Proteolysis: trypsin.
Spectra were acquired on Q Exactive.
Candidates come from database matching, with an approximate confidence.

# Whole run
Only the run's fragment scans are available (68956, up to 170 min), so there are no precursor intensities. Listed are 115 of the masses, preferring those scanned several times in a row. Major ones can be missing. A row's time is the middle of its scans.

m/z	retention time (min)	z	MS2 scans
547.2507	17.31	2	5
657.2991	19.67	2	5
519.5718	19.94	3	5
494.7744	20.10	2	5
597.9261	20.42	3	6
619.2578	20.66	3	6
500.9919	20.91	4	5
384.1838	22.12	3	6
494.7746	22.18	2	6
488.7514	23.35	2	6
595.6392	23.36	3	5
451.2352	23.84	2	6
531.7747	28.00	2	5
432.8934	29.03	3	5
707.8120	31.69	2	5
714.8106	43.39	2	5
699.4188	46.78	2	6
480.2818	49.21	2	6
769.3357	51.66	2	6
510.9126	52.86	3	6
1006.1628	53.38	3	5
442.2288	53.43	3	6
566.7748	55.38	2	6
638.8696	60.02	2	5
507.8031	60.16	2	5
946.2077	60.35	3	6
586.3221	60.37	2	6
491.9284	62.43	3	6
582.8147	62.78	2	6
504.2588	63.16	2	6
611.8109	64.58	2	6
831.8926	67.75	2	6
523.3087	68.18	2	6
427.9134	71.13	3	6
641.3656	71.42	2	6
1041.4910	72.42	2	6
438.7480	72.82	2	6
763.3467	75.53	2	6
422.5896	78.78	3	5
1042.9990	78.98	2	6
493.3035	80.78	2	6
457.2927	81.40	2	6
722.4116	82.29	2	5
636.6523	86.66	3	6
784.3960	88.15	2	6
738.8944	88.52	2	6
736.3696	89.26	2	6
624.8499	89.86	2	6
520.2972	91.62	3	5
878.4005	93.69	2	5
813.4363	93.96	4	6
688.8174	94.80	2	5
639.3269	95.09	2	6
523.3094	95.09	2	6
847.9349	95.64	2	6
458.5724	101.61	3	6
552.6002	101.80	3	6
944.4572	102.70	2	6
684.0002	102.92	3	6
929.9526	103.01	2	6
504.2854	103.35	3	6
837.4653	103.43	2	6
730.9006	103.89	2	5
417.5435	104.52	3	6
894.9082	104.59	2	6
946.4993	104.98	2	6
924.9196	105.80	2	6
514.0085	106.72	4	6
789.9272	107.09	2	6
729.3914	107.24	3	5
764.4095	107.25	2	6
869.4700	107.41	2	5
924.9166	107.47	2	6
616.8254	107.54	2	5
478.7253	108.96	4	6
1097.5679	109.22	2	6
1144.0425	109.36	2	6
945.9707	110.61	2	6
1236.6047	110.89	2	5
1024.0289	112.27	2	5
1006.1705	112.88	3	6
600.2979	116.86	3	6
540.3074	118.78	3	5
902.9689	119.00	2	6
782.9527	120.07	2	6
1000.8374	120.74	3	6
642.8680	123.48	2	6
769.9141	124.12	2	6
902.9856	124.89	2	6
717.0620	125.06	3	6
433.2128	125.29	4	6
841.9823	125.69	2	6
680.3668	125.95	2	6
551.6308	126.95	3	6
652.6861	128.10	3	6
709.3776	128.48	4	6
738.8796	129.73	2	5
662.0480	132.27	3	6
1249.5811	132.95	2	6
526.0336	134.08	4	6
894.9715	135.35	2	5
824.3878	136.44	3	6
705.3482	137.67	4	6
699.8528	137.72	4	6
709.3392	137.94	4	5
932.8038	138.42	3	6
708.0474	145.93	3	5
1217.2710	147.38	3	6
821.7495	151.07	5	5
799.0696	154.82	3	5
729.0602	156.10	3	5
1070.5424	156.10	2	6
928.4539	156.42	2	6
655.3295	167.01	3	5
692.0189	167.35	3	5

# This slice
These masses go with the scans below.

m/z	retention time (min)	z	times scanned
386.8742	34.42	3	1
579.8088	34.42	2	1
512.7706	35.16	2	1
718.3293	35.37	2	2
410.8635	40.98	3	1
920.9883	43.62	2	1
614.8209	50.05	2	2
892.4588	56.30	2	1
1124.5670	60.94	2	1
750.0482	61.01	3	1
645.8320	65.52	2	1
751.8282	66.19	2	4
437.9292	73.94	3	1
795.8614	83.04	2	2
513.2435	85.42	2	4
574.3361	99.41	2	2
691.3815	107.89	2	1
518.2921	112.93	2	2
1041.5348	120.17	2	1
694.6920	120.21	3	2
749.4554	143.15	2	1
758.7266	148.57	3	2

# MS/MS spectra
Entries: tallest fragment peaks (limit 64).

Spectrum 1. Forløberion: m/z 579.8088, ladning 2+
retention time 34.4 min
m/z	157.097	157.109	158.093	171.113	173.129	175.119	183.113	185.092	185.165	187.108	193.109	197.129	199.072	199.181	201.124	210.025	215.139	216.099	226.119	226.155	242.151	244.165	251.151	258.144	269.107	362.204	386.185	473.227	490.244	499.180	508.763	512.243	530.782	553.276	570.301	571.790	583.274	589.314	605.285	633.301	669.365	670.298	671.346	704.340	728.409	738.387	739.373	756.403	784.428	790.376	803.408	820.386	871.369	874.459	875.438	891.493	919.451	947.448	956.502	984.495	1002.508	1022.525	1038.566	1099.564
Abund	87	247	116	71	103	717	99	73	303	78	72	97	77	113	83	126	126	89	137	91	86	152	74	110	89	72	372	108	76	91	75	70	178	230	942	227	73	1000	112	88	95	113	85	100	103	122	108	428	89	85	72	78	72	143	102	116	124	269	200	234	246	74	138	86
First choice: RQAVDVSPMR
Certainty: near certain, 99%
Assignments:
mz,ion
175.119,y1
490.244,y4
589.314,y5
704.340,y6
803.408,y7
874.459,y8
1002.508,y9
570.301,b5
669.365,b6
756.403,b7
984.495,b9
157.109,y1-H2O
158.093,y1-NH3
386.185,y3-NH3
553.276,b5-NH3
738.387,b7-H2O
739.373,b7-NH3
728.409,a7
956.502,a9
157.097,int SP-CO
171.113,int AV
185.092,int SP
187.108,int VS

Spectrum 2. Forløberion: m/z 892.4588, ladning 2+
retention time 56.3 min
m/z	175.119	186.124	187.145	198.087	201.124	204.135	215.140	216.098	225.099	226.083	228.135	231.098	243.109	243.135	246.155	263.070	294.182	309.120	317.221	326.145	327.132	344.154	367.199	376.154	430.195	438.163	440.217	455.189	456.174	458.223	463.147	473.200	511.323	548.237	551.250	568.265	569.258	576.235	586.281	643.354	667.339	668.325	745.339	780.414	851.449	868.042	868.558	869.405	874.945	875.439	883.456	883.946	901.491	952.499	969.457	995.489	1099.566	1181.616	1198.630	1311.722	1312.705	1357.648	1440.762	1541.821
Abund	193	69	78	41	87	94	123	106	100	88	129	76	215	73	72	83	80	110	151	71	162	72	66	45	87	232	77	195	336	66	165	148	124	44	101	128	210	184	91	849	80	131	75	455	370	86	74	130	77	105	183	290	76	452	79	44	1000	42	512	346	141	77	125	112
First choice: QNTELVFTAHPTQAAR
Certainty: near certain, 99%
Assignments:
mz,ion
175.119,y1
246.155,y2
643.354,y6
780.414,y7
851.449,y8
952.499,y9
1099.566,y10
1198.630,y11
1311.722,y12
1440.762,y13
1541.821,y14
243.109,b2
344.154,b3
473.200,b4
586.281,b5
1181.616,y11-NH3
225.099,b2-H2O
226.083,b2-NH3
326.145,b3-H2O
327.132,b3-NH3
455.189,b4-H2O
456.174,b4-NH3
569.258,b5-NH3
667.339,b6-H2O
668.325,b6-NH3
883.456,precursor-H2O²⁺
883.946,precursor-NH3²⁺
198.087,int NT-H2O
215.140,int EL-CO
216.098,int NT
231.098,int TE
243.135,int EL
458.223,int NTEL

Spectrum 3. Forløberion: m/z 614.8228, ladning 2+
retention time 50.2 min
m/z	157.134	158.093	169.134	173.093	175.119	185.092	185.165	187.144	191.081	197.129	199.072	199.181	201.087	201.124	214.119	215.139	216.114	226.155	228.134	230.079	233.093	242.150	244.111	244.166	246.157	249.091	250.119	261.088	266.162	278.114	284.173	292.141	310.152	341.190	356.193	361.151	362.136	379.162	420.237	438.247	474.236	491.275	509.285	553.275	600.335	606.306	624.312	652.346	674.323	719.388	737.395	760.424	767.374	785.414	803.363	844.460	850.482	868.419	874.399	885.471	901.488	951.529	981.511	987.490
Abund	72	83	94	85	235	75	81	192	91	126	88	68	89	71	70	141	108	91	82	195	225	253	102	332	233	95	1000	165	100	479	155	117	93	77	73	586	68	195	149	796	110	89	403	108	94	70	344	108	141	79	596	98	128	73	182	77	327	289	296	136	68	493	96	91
First choice: NYTILDAPGHK
Certainty: near certain, 99%
Assignments:
mz,ion
284.173,y2
341.190,y3
438.247,y4
509.285,y5
624.312,y6
737.395,y7
850.482,y8
951.529,y9
278.114,b2
379.162,b3
266.162,y2-H2O
420.237,y4-H2O
719.388,y7-H2O
261.088,b2-NH3
361.151,b3-H2O
362.136,b3-NH3
474.236,b4-H2O
250.119,a2
606.306,precursor-NH3²⁺
187.144,int TI-CO
197.129,int TI-H2O
215.139,int TI
292.141,int PGH

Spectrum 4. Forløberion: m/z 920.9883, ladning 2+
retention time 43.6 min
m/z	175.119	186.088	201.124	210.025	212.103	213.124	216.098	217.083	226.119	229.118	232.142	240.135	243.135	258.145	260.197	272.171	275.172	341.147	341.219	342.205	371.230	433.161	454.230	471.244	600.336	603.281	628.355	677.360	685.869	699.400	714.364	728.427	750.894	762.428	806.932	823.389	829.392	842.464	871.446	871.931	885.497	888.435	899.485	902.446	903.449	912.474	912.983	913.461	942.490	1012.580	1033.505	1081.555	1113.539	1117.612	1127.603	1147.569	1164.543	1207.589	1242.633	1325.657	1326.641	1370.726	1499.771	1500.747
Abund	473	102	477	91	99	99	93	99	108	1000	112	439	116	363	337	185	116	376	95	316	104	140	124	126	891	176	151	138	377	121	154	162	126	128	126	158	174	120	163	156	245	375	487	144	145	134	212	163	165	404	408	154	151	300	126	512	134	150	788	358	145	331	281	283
First choice: VELEKDDLGNKPQDIK
Certainty: near certain, 99%
Assignments:
mz,ion
260.197,y2
600.336,y5
728.427,y6
842.464,y7
899.485,y8
1012.580,y9
1127.603,y10
1242.633,y11
1370.726,y12
685.869,y12²⁺
1499.771,y13
806.932,y14²⁺
871.446,y15²⁺
229.118,b2
342.205,b3
471.244,b4
714.364,b6
829.392,b7
942.490,b8
1113.539,b10
677.360,y12-NH3²⁺
201.124,a2
912.474,precursor-NH3²⁺
226.119,int PQ
240.135,int EK-H2O
243.135,int EL
258.145,int EK
341.147,int PQD
371.230,int LEK
454.230,int PQDI
912.983,precursor-NH3²⁺ iso1

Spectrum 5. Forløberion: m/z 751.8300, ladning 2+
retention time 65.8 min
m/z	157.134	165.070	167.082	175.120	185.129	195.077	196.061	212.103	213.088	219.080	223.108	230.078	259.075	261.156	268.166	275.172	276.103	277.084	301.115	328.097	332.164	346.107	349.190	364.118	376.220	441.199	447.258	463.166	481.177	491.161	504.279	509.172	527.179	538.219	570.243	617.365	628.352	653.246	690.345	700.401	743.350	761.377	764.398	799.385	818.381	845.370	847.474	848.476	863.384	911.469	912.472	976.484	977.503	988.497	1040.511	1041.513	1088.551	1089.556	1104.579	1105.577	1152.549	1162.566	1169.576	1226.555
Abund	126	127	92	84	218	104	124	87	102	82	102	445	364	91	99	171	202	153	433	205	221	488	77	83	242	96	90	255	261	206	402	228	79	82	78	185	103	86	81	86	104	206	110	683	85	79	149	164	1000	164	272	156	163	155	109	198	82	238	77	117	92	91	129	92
First choice: unknown

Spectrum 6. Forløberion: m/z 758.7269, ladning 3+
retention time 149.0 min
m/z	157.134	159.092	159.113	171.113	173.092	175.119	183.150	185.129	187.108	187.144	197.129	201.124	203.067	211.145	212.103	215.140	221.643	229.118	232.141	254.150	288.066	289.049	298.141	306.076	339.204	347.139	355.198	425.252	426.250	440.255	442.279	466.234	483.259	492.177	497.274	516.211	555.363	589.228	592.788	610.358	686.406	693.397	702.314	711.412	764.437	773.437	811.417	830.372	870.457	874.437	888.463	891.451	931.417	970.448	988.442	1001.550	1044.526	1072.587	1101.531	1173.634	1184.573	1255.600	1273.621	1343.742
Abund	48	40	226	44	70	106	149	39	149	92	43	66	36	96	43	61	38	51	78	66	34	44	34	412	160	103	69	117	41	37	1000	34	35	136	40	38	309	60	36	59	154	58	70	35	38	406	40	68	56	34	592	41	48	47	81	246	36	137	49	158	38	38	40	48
First choice: SVC(cam)EP(ox)IQTGITAIDSMIPIGR
Certainty: long shot, 35%
Assignments:
mz,ion
175.119,y1
232.141,y2
442.279,y4
221.643,y4²⁺
555.363,y5
686.406,y6
773.437,y7
888.463,y8
1001.550,y9
1072.587,y10
1173.634,y11
1343.742,y13
1044.526,y19²⁺
187.108,b2
347.139,b3
589.228,b5
702.314,b6
830.372,b7
931.417,b8
988.442,b9
1101.531,b10
1273.621,b12
425.252,y4-NH3
870.457,y8-H2O
1184.573,b11-H2O
1255.600,b12-H2O
159.113,a2
157.134,int AI-CO
171.113,int GI
173.092,int TA
183.150,int IP-CO
185.129,int AI
187.144,int IT-CO
197.129,int IT-H2O
201.124,int ID-CO
203.067,int DS
211.145,int IP
215.140,int IT
229.118,int ID
355.198,int P(ox)IQ
516.211,int C(cam)EP(ox)I

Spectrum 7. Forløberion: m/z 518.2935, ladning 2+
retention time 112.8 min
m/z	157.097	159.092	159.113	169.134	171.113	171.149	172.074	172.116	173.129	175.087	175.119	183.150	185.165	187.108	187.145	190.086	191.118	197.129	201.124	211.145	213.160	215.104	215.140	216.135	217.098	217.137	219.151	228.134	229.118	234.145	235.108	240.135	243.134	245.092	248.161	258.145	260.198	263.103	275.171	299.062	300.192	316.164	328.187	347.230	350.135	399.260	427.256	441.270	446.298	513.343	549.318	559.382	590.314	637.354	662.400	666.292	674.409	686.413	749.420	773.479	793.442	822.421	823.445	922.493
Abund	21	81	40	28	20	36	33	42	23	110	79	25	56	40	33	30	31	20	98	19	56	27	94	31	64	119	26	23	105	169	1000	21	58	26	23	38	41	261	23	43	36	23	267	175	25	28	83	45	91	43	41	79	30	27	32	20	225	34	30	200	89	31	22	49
First choice: DFVDIVLSK
Certainty: very likely, 95%
Assignments:
mz,ion
234.145,y2
347.230,y3
446.298,y4
559.382,y5
674.409,y6
773.479,y7
263.103,b2
216.135,y2-H2O
215.140,y4-NH3²⁺
245.092,b2-H2O
235.108,a2
173.129,int LS-CO
185.165,int IV-CO
187.108,int VD-CO
201.124,int LS
213.160,int IV
215.104,int VD
229.118,int DI
300.192,int VLS
328.187,int VDI
427.256,int VDIV
441.270,int DIVL

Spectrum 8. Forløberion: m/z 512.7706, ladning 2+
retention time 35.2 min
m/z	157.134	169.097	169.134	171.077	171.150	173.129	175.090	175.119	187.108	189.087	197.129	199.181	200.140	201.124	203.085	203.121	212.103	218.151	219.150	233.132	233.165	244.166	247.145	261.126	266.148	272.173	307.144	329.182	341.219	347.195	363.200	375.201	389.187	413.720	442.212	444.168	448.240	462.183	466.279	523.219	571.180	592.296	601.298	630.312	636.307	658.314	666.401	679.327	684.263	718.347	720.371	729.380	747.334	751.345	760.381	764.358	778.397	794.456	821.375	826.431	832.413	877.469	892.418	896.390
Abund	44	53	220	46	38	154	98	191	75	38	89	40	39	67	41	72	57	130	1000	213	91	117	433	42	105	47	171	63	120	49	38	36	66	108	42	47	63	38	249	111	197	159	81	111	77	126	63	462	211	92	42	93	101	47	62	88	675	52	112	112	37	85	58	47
First choice: FVVSGSTEAK
Certainty: near certain, 99%
Assignments:
mz,ion
218.151,y2
347.195,y3
448.240,y4
592.296,y6
679.327,y7
778.397,y8
877.469,y9
247.145,b2
200.140,y2-H2O
201.124,y2-NH3
329.182,y3-H2O
760.381,y8-H2O
219.150,a2
169.097,int VS-H2O
171.077,int ST-H2O
187.108,int VS
189.087,int ST

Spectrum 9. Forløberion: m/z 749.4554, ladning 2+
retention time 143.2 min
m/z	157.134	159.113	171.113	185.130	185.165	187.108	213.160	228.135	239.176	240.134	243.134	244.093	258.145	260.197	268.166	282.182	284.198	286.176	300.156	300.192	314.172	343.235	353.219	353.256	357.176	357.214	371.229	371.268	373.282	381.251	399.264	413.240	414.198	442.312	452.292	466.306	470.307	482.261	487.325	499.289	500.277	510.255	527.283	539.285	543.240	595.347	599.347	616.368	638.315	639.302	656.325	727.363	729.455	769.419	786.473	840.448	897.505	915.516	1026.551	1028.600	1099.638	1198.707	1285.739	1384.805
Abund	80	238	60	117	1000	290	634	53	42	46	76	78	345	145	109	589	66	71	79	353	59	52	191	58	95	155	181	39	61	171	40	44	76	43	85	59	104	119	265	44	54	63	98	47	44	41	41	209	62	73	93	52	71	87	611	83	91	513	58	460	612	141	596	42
First choice: IVSVALEGIENILK
Certainty: near certain, 99%
Assignments:
mz,ion
260.197,y2
373.282,y3
487.325,y4
616.368,y5
729.455,y6
786.473,y7
915.516,y8
1028.600,y9
1099.638,y10
1198.707,y11
1285.739,y12
1384.805,y13
213.160,b2
300.192,b3
399.264,b4
599.347,y5-NH3
897.505,y8-H2O
282.182,b3-H2O
381.251,b4-H2O
452.292,b5-H2O
185.165,a2
371.268,a4
157.134,int AL-CO
159.113,int VS-CO
171.113,int VA
185.130,int AL
187.108,int VS
228.135,int NI
240.134,int SVA-H2O
243.134,int LE
244.093,int EN
258.145,int SVA
268.166,int VSV-H2O
284.198,int VAL
286.176,int VSV
300.156,int LEG
314.172,int ALE
357.176,int IEN
357.214,int VSVA
371.229,int SVAL
413.240,int VALE
414.198,int GIEN

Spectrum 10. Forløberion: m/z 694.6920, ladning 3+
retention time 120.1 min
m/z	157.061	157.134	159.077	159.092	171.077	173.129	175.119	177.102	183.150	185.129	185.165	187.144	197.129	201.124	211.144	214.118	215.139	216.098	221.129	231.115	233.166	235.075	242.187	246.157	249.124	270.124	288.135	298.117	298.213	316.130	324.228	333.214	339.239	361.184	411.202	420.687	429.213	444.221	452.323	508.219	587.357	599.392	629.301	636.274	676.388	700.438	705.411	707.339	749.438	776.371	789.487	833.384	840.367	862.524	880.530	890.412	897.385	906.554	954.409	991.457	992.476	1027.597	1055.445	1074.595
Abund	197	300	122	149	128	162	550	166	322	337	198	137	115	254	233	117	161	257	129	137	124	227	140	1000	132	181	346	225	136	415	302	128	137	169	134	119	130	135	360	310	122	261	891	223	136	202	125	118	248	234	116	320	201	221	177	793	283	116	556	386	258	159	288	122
First choice: EWIKPILFTGGFGQM(ox)DAR
Certainty: near certain, 99%
Assignments:
mz,ion
175.119,y1
246.157,y2
361.184,y3
508.219,y4
636.274,y5
840.367,y7
420.687,y7²⁺
897.385,y8
954.409,y9
1055.445,y10
316.130,b2
429.213,b3
880.530,b7
1027.597,b8
444.221,y4-CH4SO
629.301,y6-CH4SO
776.371,y7-CH4SO
890.412,y9-CH4SO
991.457,y10-CH4SO
298.117,b2-H2O
411.202,b3-H2O
749.438,b6-H2O
862.524,b7-H2O
288.135,a2
216.098,int TGG
324.228,int PIL
339.239,int IKP
452.323,int IKPI
159.092,Imm-W

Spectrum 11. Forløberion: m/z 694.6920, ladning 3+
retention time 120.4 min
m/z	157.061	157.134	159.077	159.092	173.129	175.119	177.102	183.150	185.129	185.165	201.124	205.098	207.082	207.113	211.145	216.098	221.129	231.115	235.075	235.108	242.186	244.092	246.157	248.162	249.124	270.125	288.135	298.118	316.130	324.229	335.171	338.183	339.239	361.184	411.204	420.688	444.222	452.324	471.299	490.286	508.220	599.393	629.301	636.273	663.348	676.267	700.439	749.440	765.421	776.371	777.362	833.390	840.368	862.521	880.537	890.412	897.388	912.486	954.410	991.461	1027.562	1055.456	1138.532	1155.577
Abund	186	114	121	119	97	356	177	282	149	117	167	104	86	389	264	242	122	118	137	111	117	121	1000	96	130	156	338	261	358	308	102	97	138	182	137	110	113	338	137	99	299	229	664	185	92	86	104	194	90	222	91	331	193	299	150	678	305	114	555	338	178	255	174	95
Same precursor as scan 10 and at about the same time. Shared peaks include scan 10's y3, y4, y5, y7, y7²⁺, y8, y9 and y10.
First choice: EWIKPILFTGGFGQM(ox)DAR
Certainty: near certain, 99%
Assignments:
mz,ion
175.119,y1
246.157,y2
361.184,y3
508.220,y4
636.273,y5
840.368,y7
420.688,y7²⁺
897.388,y8
954.410,y9
1055.456,y10
316.130,b2
880.537,b7
444.222,y4-CH4SO
629.301,y6-CH4SO
676.267,y6-NH3
776.371,y7-CH4SO
833.390,y8-CH4SO
890.412,y9-CH4SO
991.461,y10-CH4SO
1138.532,y11-CH4SO
298.118,b2-H2O
411.204,b3-H2O
749.440,b6-H2O
862.521,b7-H2O
288.135,a2
216.098,int TGG
324.229,int PIL
339.239,int IKP
452.324,int IKPI
471.299,int PILF
159.092,Imm-W

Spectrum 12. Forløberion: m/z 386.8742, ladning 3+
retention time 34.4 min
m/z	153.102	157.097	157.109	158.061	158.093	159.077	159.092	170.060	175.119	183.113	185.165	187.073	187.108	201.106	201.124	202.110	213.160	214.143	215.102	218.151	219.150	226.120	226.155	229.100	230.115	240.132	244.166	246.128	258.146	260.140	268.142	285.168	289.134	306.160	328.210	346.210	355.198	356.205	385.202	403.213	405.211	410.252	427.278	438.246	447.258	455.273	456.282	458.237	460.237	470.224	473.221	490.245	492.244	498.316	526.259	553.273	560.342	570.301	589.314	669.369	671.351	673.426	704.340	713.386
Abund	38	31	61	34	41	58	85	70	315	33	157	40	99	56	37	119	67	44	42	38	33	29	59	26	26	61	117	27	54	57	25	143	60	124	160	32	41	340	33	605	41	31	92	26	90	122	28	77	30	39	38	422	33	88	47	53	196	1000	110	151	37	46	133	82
Same neutral mass as scan 1, in a different charge state and at about the same time. The peaks in common include that scan's b5, b6, y1, y4, y5 and y6.
First choice: RQAVDVSPMR
Certainty: near certain, 99%
Assignments:
mz,ion
175.119,y1
306.160,y2
403.213,y3
202.110,y3²⁺
490.245,y4
589.314,y5
704.340,y6
285.168,b2
356.205,b3
455.273,b4
570.301,b5
669.369,b6
157.109,y1-H2O
158.093,y1-NH3
289.134,y2-NH3
385.202,y3-H2O
473.221,y4-NH3
268.142,b2-NH3
438.246,b4-NH3
553.273,b5-NH3
328.210,a3
427.278,a4
187.108,int VS
201.106,int PM-CO
215.102,int VD
229.100,int PM

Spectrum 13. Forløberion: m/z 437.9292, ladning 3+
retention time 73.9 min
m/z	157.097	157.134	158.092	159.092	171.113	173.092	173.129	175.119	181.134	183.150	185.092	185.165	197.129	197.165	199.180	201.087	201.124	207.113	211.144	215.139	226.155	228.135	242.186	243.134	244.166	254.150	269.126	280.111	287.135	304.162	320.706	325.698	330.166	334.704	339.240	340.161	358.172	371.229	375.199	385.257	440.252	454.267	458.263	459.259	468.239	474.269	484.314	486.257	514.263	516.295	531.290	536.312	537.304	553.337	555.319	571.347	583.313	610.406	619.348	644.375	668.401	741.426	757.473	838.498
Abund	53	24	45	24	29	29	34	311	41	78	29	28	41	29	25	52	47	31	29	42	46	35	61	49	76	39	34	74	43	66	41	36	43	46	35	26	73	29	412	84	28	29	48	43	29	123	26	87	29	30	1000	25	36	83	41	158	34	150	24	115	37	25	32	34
First choice: LKLESPLGVAER
Certainty: near certain, 99%
Assignments:
mz,ion
175.119,y1
304.162,y2
375.199,y3
474.269,y4
531.290,y5
644.375,y6
741.426,y7
242.186,b2
484.314,b4
571.347,b5
668.401,b6
334.704,b6²⁺
838.498,b8
158.092,y1-NH3
287.135,y2-NH3
358.172,y3-NH3
514.263,y5-NH3
553.337,b5-H2O
325.698,b6-H2O²⁺
157.097,int GV
171.113,int LG
173.092,int AE-CO
183.150,int PL-CO
185.092,int SP
201.087,int AE
211.144,int PL
215.139,int LE-CO
228.135,int GVA
243.134,int LE
330.166,int LES
371.229,int KLE
458.263,int KLES

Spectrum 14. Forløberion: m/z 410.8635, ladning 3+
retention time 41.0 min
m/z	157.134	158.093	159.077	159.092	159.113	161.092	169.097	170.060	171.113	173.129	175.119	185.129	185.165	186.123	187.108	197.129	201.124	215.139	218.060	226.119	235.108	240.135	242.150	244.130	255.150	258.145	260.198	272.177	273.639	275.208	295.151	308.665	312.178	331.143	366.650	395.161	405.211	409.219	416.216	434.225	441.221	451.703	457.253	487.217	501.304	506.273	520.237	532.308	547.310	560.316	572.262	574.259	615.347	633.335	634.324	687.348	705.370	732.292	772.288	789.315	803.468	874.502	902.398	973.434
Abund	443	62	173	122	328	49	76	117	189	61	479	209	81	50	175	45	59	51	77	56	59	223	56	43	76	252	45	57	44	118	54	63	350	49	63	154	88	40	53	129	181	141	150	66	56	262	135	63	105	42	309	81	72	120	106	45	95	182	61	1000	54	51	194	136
First choice: ASVALGC(cam)MEHR
Certainty: near certain, 99%
Assignments:
mz,ion
175.119,y1
312.178,y2
441.221,y3
572.262,y4
732.292,y5
366.650,y5²⁺
789.315,y6
395.161,y6²⁺
902.398,y7
451.703,y7²⁺
973.434,y8
487.217,y8²⁺
159.077,b2
258.145,b3
158.093,y1-NH3
295.151,y2-NH3
772.288,y6-NH3
240.135,b3-H2O
157.134,int AL-CO
159.113,int SV-CO
169.097,int SV-H2O
171.113,int VA
185.129,int AL
187.108,int SV
218.060,int GC(cam)
242.150,int ALG
331.143,int LGC(cam)

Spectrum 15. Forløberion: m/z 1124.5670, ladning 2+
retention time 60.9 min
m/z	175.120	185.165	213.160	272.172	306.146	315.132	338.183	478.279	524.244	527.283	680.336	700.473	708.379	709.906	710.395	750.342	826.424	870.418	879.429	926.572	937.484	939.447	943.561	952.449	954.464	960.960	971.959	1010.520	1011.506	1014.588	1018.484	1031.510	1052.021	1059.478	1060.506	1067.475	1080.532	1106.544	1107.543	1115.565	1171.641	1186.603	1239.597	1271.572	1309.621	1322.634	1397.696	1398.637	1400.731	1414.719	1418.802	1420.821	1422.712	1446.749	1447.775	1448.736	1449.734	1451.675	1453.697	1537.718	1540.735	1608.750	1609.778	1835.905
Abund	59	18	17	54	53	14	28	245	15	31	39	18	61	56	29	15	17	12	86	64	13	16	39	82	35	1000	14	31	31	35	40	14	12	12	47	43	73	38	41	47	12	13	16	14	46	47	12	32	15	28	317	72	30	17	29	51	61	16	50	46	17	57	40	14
First choice: no peptide assigned

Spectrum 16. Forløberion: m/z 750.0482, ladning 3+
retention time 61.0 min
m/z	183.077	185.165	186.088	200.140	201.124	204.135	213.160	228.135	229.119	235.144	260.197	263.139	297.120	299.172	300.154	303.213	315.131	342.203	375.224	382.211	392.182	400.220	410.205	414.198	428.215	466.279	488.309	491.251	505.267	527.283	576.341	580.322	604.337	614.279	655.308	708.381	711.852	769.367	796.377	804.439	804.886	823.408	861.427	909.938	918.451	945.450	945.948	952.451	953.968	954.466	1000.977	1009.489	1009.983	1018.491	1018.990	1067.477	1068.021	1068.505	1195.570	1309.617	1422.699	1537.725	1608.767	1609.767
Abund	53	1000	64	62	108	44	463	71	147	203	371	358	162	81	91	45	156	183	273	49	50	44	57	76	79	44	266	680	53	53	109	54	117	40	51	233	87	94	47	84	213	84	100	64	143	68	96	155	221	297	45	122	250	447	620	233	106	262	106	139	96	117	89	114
First choice: none found

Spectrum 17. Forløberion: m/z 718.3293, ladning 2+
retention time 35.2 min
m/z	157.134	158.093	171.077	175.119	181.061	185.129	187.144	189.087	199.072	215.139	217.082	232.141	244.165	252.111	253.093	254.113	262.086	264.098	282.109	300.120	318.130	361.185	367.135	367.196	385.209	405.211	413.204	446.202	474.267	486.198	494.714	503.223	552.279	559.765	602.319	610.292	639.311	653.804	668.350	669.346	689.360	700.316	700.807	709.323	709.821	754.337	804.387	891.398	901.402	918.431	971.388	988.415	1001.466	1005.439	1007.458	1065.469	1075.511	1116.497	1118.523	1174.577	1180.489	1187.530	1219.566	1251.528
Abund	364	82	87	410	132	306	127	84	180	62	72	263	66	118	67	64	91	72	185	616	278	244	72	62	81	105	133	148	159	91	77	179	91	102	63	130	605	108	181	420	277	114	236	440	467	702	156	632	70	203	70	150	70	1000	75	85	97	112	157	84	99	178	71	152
First choice: ESTINHDSFTER
Certainty: near certain, 99%
Assignments:
mz,ion
175.119,y1
405.211,y3
552.279,y4
639.311,y5
754.337,y6
891.398,y7
446.202,y7²⁺
1005.439,y8
503.223,y8²⁺
1118.523,y9
559.765,y9²⁺
1219.566,y10
610.292,y10²⁺
653.804,y11²⁺
217.082,b2
318.130,b3
158.093,y1-NH3
988.415,y8-NH3
494.714,y8-NH3²⁺
199.072,b2-H2O
300.120,b3-H2O
413.204,b4-H2O
189.087,a2
709.323,precursor-H2O²⁺
709.821,precursor-NH3²⁺
187.144,int TI-CO
215.139,int TI
252.111,int NH
253.093,int HD
367.135,int NHD

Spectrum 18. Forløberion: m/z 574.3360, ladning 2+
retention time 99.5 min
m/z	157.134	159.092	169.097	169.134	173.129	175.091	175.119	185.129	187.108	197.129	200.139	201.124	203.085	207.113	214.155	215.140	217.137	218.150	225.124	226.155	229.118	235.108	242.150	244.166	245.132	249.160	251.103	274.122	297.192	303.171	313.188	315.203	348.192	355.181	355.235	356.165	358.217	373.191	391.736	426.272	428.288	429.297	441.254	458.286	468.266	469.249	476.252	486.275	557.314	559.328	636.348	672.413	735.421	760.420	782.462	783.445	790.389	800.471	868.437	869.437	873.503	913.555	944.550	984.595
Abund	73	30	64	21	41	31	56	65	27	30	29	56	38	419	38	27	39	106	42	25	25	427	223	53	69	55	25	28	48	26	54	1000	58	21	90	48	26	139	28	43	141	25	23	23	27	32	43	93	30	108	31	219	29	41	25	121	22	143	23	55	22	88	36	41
First choice: none found

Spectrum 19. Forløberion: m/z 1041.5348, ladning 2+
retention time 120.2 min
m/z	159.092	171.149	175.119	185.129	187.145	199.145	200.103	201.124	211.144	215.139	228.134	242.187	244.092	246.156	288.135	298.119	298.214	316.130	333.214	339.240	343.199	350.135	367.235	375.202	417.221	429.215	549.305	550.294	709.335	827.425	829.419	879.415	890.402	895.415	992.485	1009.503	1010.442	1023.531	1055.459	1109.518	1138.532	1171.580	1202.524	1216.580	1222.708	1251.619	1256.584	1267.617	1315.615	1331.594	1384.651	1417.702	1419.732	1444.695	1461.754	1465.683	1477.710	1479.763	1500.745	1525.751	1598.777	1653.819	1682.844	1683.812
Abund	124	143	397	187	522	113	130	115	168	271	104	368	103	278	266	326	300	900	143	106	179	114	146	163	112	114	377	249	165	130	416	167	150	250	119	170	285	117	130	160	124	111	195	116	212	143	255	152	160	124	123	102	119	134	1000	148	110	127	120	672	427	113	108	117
The same neutral mass as scan 10, at another charge and at about the same time. Shared peaks include that scan's b2, b3, y1, y2 and y10.
First choice: EWIKPILFTGGFGQM(ox)DAR
Certainty: very likely, 90%
Assignments:
mz,ion
175.119,y1
246.156,y2
1055.459,y10
1202.524,y11
1315.615,y12
1525.751,y14
827.425,y15²⁺
316.130,b2
429.215,b3
1138.532,y11-CH4SO
1251.619,y12-CH4SO
1461.754,y14-CH4SO
298.119,b2-H2O
288.135,a2
339.240,int IKP
159.092,Imm-W

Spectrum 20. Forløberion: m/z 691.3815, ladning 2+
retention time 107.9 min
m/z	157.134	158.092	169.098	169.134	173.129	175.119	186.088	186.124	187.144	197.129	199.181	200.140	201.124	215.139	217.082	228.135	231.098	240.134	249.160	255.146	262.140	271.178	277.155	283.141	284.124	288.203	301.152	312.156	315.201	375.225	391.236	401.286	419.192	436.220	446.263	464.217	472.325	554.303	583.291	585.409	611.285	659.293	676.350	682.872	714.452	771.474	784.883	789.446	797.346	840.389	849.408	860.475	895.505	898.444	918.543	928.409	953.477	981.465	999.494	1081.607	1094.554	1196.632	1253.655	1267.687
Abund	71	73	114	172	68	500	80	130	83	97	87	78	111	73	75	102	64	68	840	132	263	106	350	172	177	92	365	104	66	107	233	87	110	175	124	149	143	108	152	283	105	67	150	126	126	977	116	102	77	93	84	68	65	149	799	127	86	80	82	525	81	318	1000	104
First choice: KGDYFGELALIR
Certainty: near certain, 99%
Assignments:
mz,ion
175.119,y1
288.203,y2
401.286,y3
472.325,y4
585.409,y5
714.452,y6
771.474,y7
918.543,y8
1081.607,y9
1196.632,y10
1253.655,y11
186.124,b2
301.152,b3
464.217,b4
611.285,b5
797.346,b7
981.465,b9
1094.554,b10
158.092,y1-NH3
271.178,y2-NH3
169.098,b2-NH3
283.141,b3-H2O
284.124,b3-NH3
436.220,a4
583.291,a5
953.477,a9
682.872,precursor-NH3²⁺

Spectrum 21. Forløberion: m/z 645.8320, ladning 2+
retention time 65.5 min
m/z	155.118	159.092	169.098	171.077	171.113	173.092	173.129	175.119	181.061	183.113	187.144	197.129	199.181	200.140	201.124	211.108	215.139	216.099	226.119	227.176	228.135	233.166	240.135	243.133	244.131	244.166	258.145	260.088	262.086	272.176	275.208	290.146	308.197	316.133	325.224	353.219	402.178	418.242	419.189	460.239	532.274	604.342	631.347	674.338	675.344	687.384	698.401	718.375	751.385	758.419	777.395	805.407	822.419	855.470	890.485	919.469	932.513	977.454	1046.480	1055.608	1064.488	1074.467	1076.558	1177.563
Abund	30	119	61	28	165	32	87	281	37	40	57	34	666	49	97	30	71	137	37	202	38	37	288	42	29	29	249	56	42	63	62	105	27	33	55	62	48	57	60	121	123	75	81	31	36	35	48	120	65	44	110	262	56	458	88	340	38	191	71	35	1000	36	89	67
First choice: LLSGDSSVLEDR
Certainty: near certain, 99%
Assignments:
mz,ion
175.119,y1
290.146,y2
419.189,y3
532.274,y4
631.347,y5
718.375,y6
805.407,y7
977.454,y9
1064.488,y10
1177.563,y11
227.176,b2
1046.480,y10-H2O
353.219,b4-H2O
199.181,a2
173.129,int LS-CO
183.113,int LS-H2O
201.124,int LS
215.139,int LE-CO
240.135,int LSG-H2O
243.133,int LE
258.145,int LSG
260.088,int SGD

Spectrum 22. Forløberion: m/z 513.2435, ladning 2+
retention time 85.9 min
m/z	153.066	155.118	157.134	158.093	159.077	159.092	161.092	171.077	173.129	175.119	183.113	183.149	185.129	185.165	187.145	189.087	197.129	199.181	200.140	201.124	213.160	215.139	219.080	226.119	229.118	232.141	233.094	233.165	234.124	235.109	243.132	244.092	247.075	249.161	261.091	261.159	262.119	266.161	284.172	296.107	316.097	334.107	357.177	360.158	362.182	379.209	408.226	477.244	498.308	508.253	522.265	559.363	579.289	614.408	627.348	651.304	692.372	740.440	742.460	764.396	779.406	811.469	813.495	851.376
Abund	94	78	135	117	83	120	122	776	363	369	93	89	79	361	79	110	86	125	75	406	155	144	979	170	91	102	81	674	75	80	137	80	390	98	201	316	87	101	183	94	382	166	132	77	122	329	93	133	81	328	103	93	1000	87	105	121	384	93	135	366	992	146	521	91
First choice: DMSLAEFGR
Certainty: near certain, 99%
Assignments:
mz,ion
175.119,y1
232.141,y2
379.209,y3
508.253,y4
579.289,y5
692.372,y6
779.406,y7
247.075,b2
334.107,b3
158.093,y1-NH3
362.182,y3-NH3
316.097,b3-H2O
219.080,a2
157.134,int LA-CO
173.129,int SL-CO
183.113,int SL-H2O
185.129,int LA
201.124,int SL

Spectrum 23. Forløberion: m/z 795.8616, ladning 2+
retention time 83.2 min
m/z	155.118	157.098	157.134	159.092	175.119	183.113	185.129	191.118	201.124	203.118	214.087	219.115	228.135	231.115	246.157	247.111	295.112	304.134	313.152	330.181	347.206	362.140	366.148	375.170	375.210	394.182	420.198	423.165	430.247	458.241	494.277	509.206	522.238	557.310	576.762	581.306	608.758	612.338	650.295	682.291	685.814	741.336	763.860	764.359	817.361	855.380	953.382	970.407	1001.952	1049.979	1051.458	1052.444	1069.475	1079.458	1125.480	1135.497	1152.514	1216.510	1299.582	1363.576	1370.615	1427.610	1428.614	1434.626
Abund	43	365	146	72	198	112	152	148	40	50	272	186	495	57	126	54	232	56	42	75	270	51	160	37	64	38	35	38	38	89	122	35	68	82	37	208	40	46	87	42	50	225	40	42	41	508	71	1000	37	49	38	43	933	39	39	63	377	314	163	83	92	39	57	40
First choice: GVAFM(ox)VDNC(triox)SRTAR
Certainty: very likely, 90%
Assignments:
mz,ion
175.119,y1
246.157,y2
347.206,y3
741.336,y6
855.380,y7
970.407,y8
1069.475,y9
1216.510,y10
608.758,y10²⁺
1363.576,y11
682.291,y11²⁺
1434.626,y12
157.098,b2
228.135,b3
375.210,b4
522.238,b5
330.181,y3-NH3
953.382,y8-NH3
1051.458,y9-H2O
1052.444,y9-NH3
1152.514,y10-CH4SO
576.762,y10-CH4SO²⁺
1299.582,y11-CH4SO
650.295,y11-CH4SO²⁺
1370.615,y12-CH4SO
458.241,b5-CH4SO
557.310,b6-CH4SO
763.860,precursor-CH4SO²⁺
191.118,int AF-CO
219.115,int AF
247.111,int M(ox)V
295.112,int FM(ox)
362.140,int M(ox)VD
366.148,int AFM(ox)
394.182,int FM(ox)V
509.206,int FM(ox)VD
764.359,precursor-CH4SO²⁺ iso1

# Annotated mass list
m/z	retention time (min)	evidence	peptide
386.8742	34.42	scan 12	RQAVDVSPMR
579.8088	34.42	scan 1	RQAVDVSPMR
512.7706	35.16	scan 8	FVVSGSTEAK
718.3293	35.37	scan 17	ESTINHDSFTER
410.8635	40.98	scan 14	ASVALGC(cam)MEHR
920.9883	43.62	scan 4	VELEKDDLGNKPQDIK
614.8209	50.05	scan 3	NYTILDAPGHK
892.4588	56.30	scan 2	QNTELVFTAHPTQAAR
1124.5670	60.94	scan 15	unassigned
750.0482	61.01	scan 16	unassigned
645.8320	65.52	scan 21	LLSGDSSVLEDR
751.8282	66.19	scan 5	unassigned
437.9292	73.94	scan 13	LKLESPLGVAER
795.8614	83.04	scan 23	GVAFM(ox)VDNC(triox)SRTAR
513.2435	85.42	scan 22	DMSLAEFGR
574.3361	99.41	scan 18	unassigned
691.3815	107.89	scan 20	KGDYFGELALIR
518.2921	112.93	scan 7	DFVDIVLSK
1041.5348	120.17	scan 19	EWIKPILFTGGFGQM(ox)DAR
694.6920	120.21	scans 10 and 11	EWIKPILFTGGFGQM(ox)DAR
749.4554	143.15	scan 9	IVSVALEGIENILK
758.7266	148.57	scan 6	SVC(cam)EP(ox)IQTGITAIDSMIPIGR (only a guess)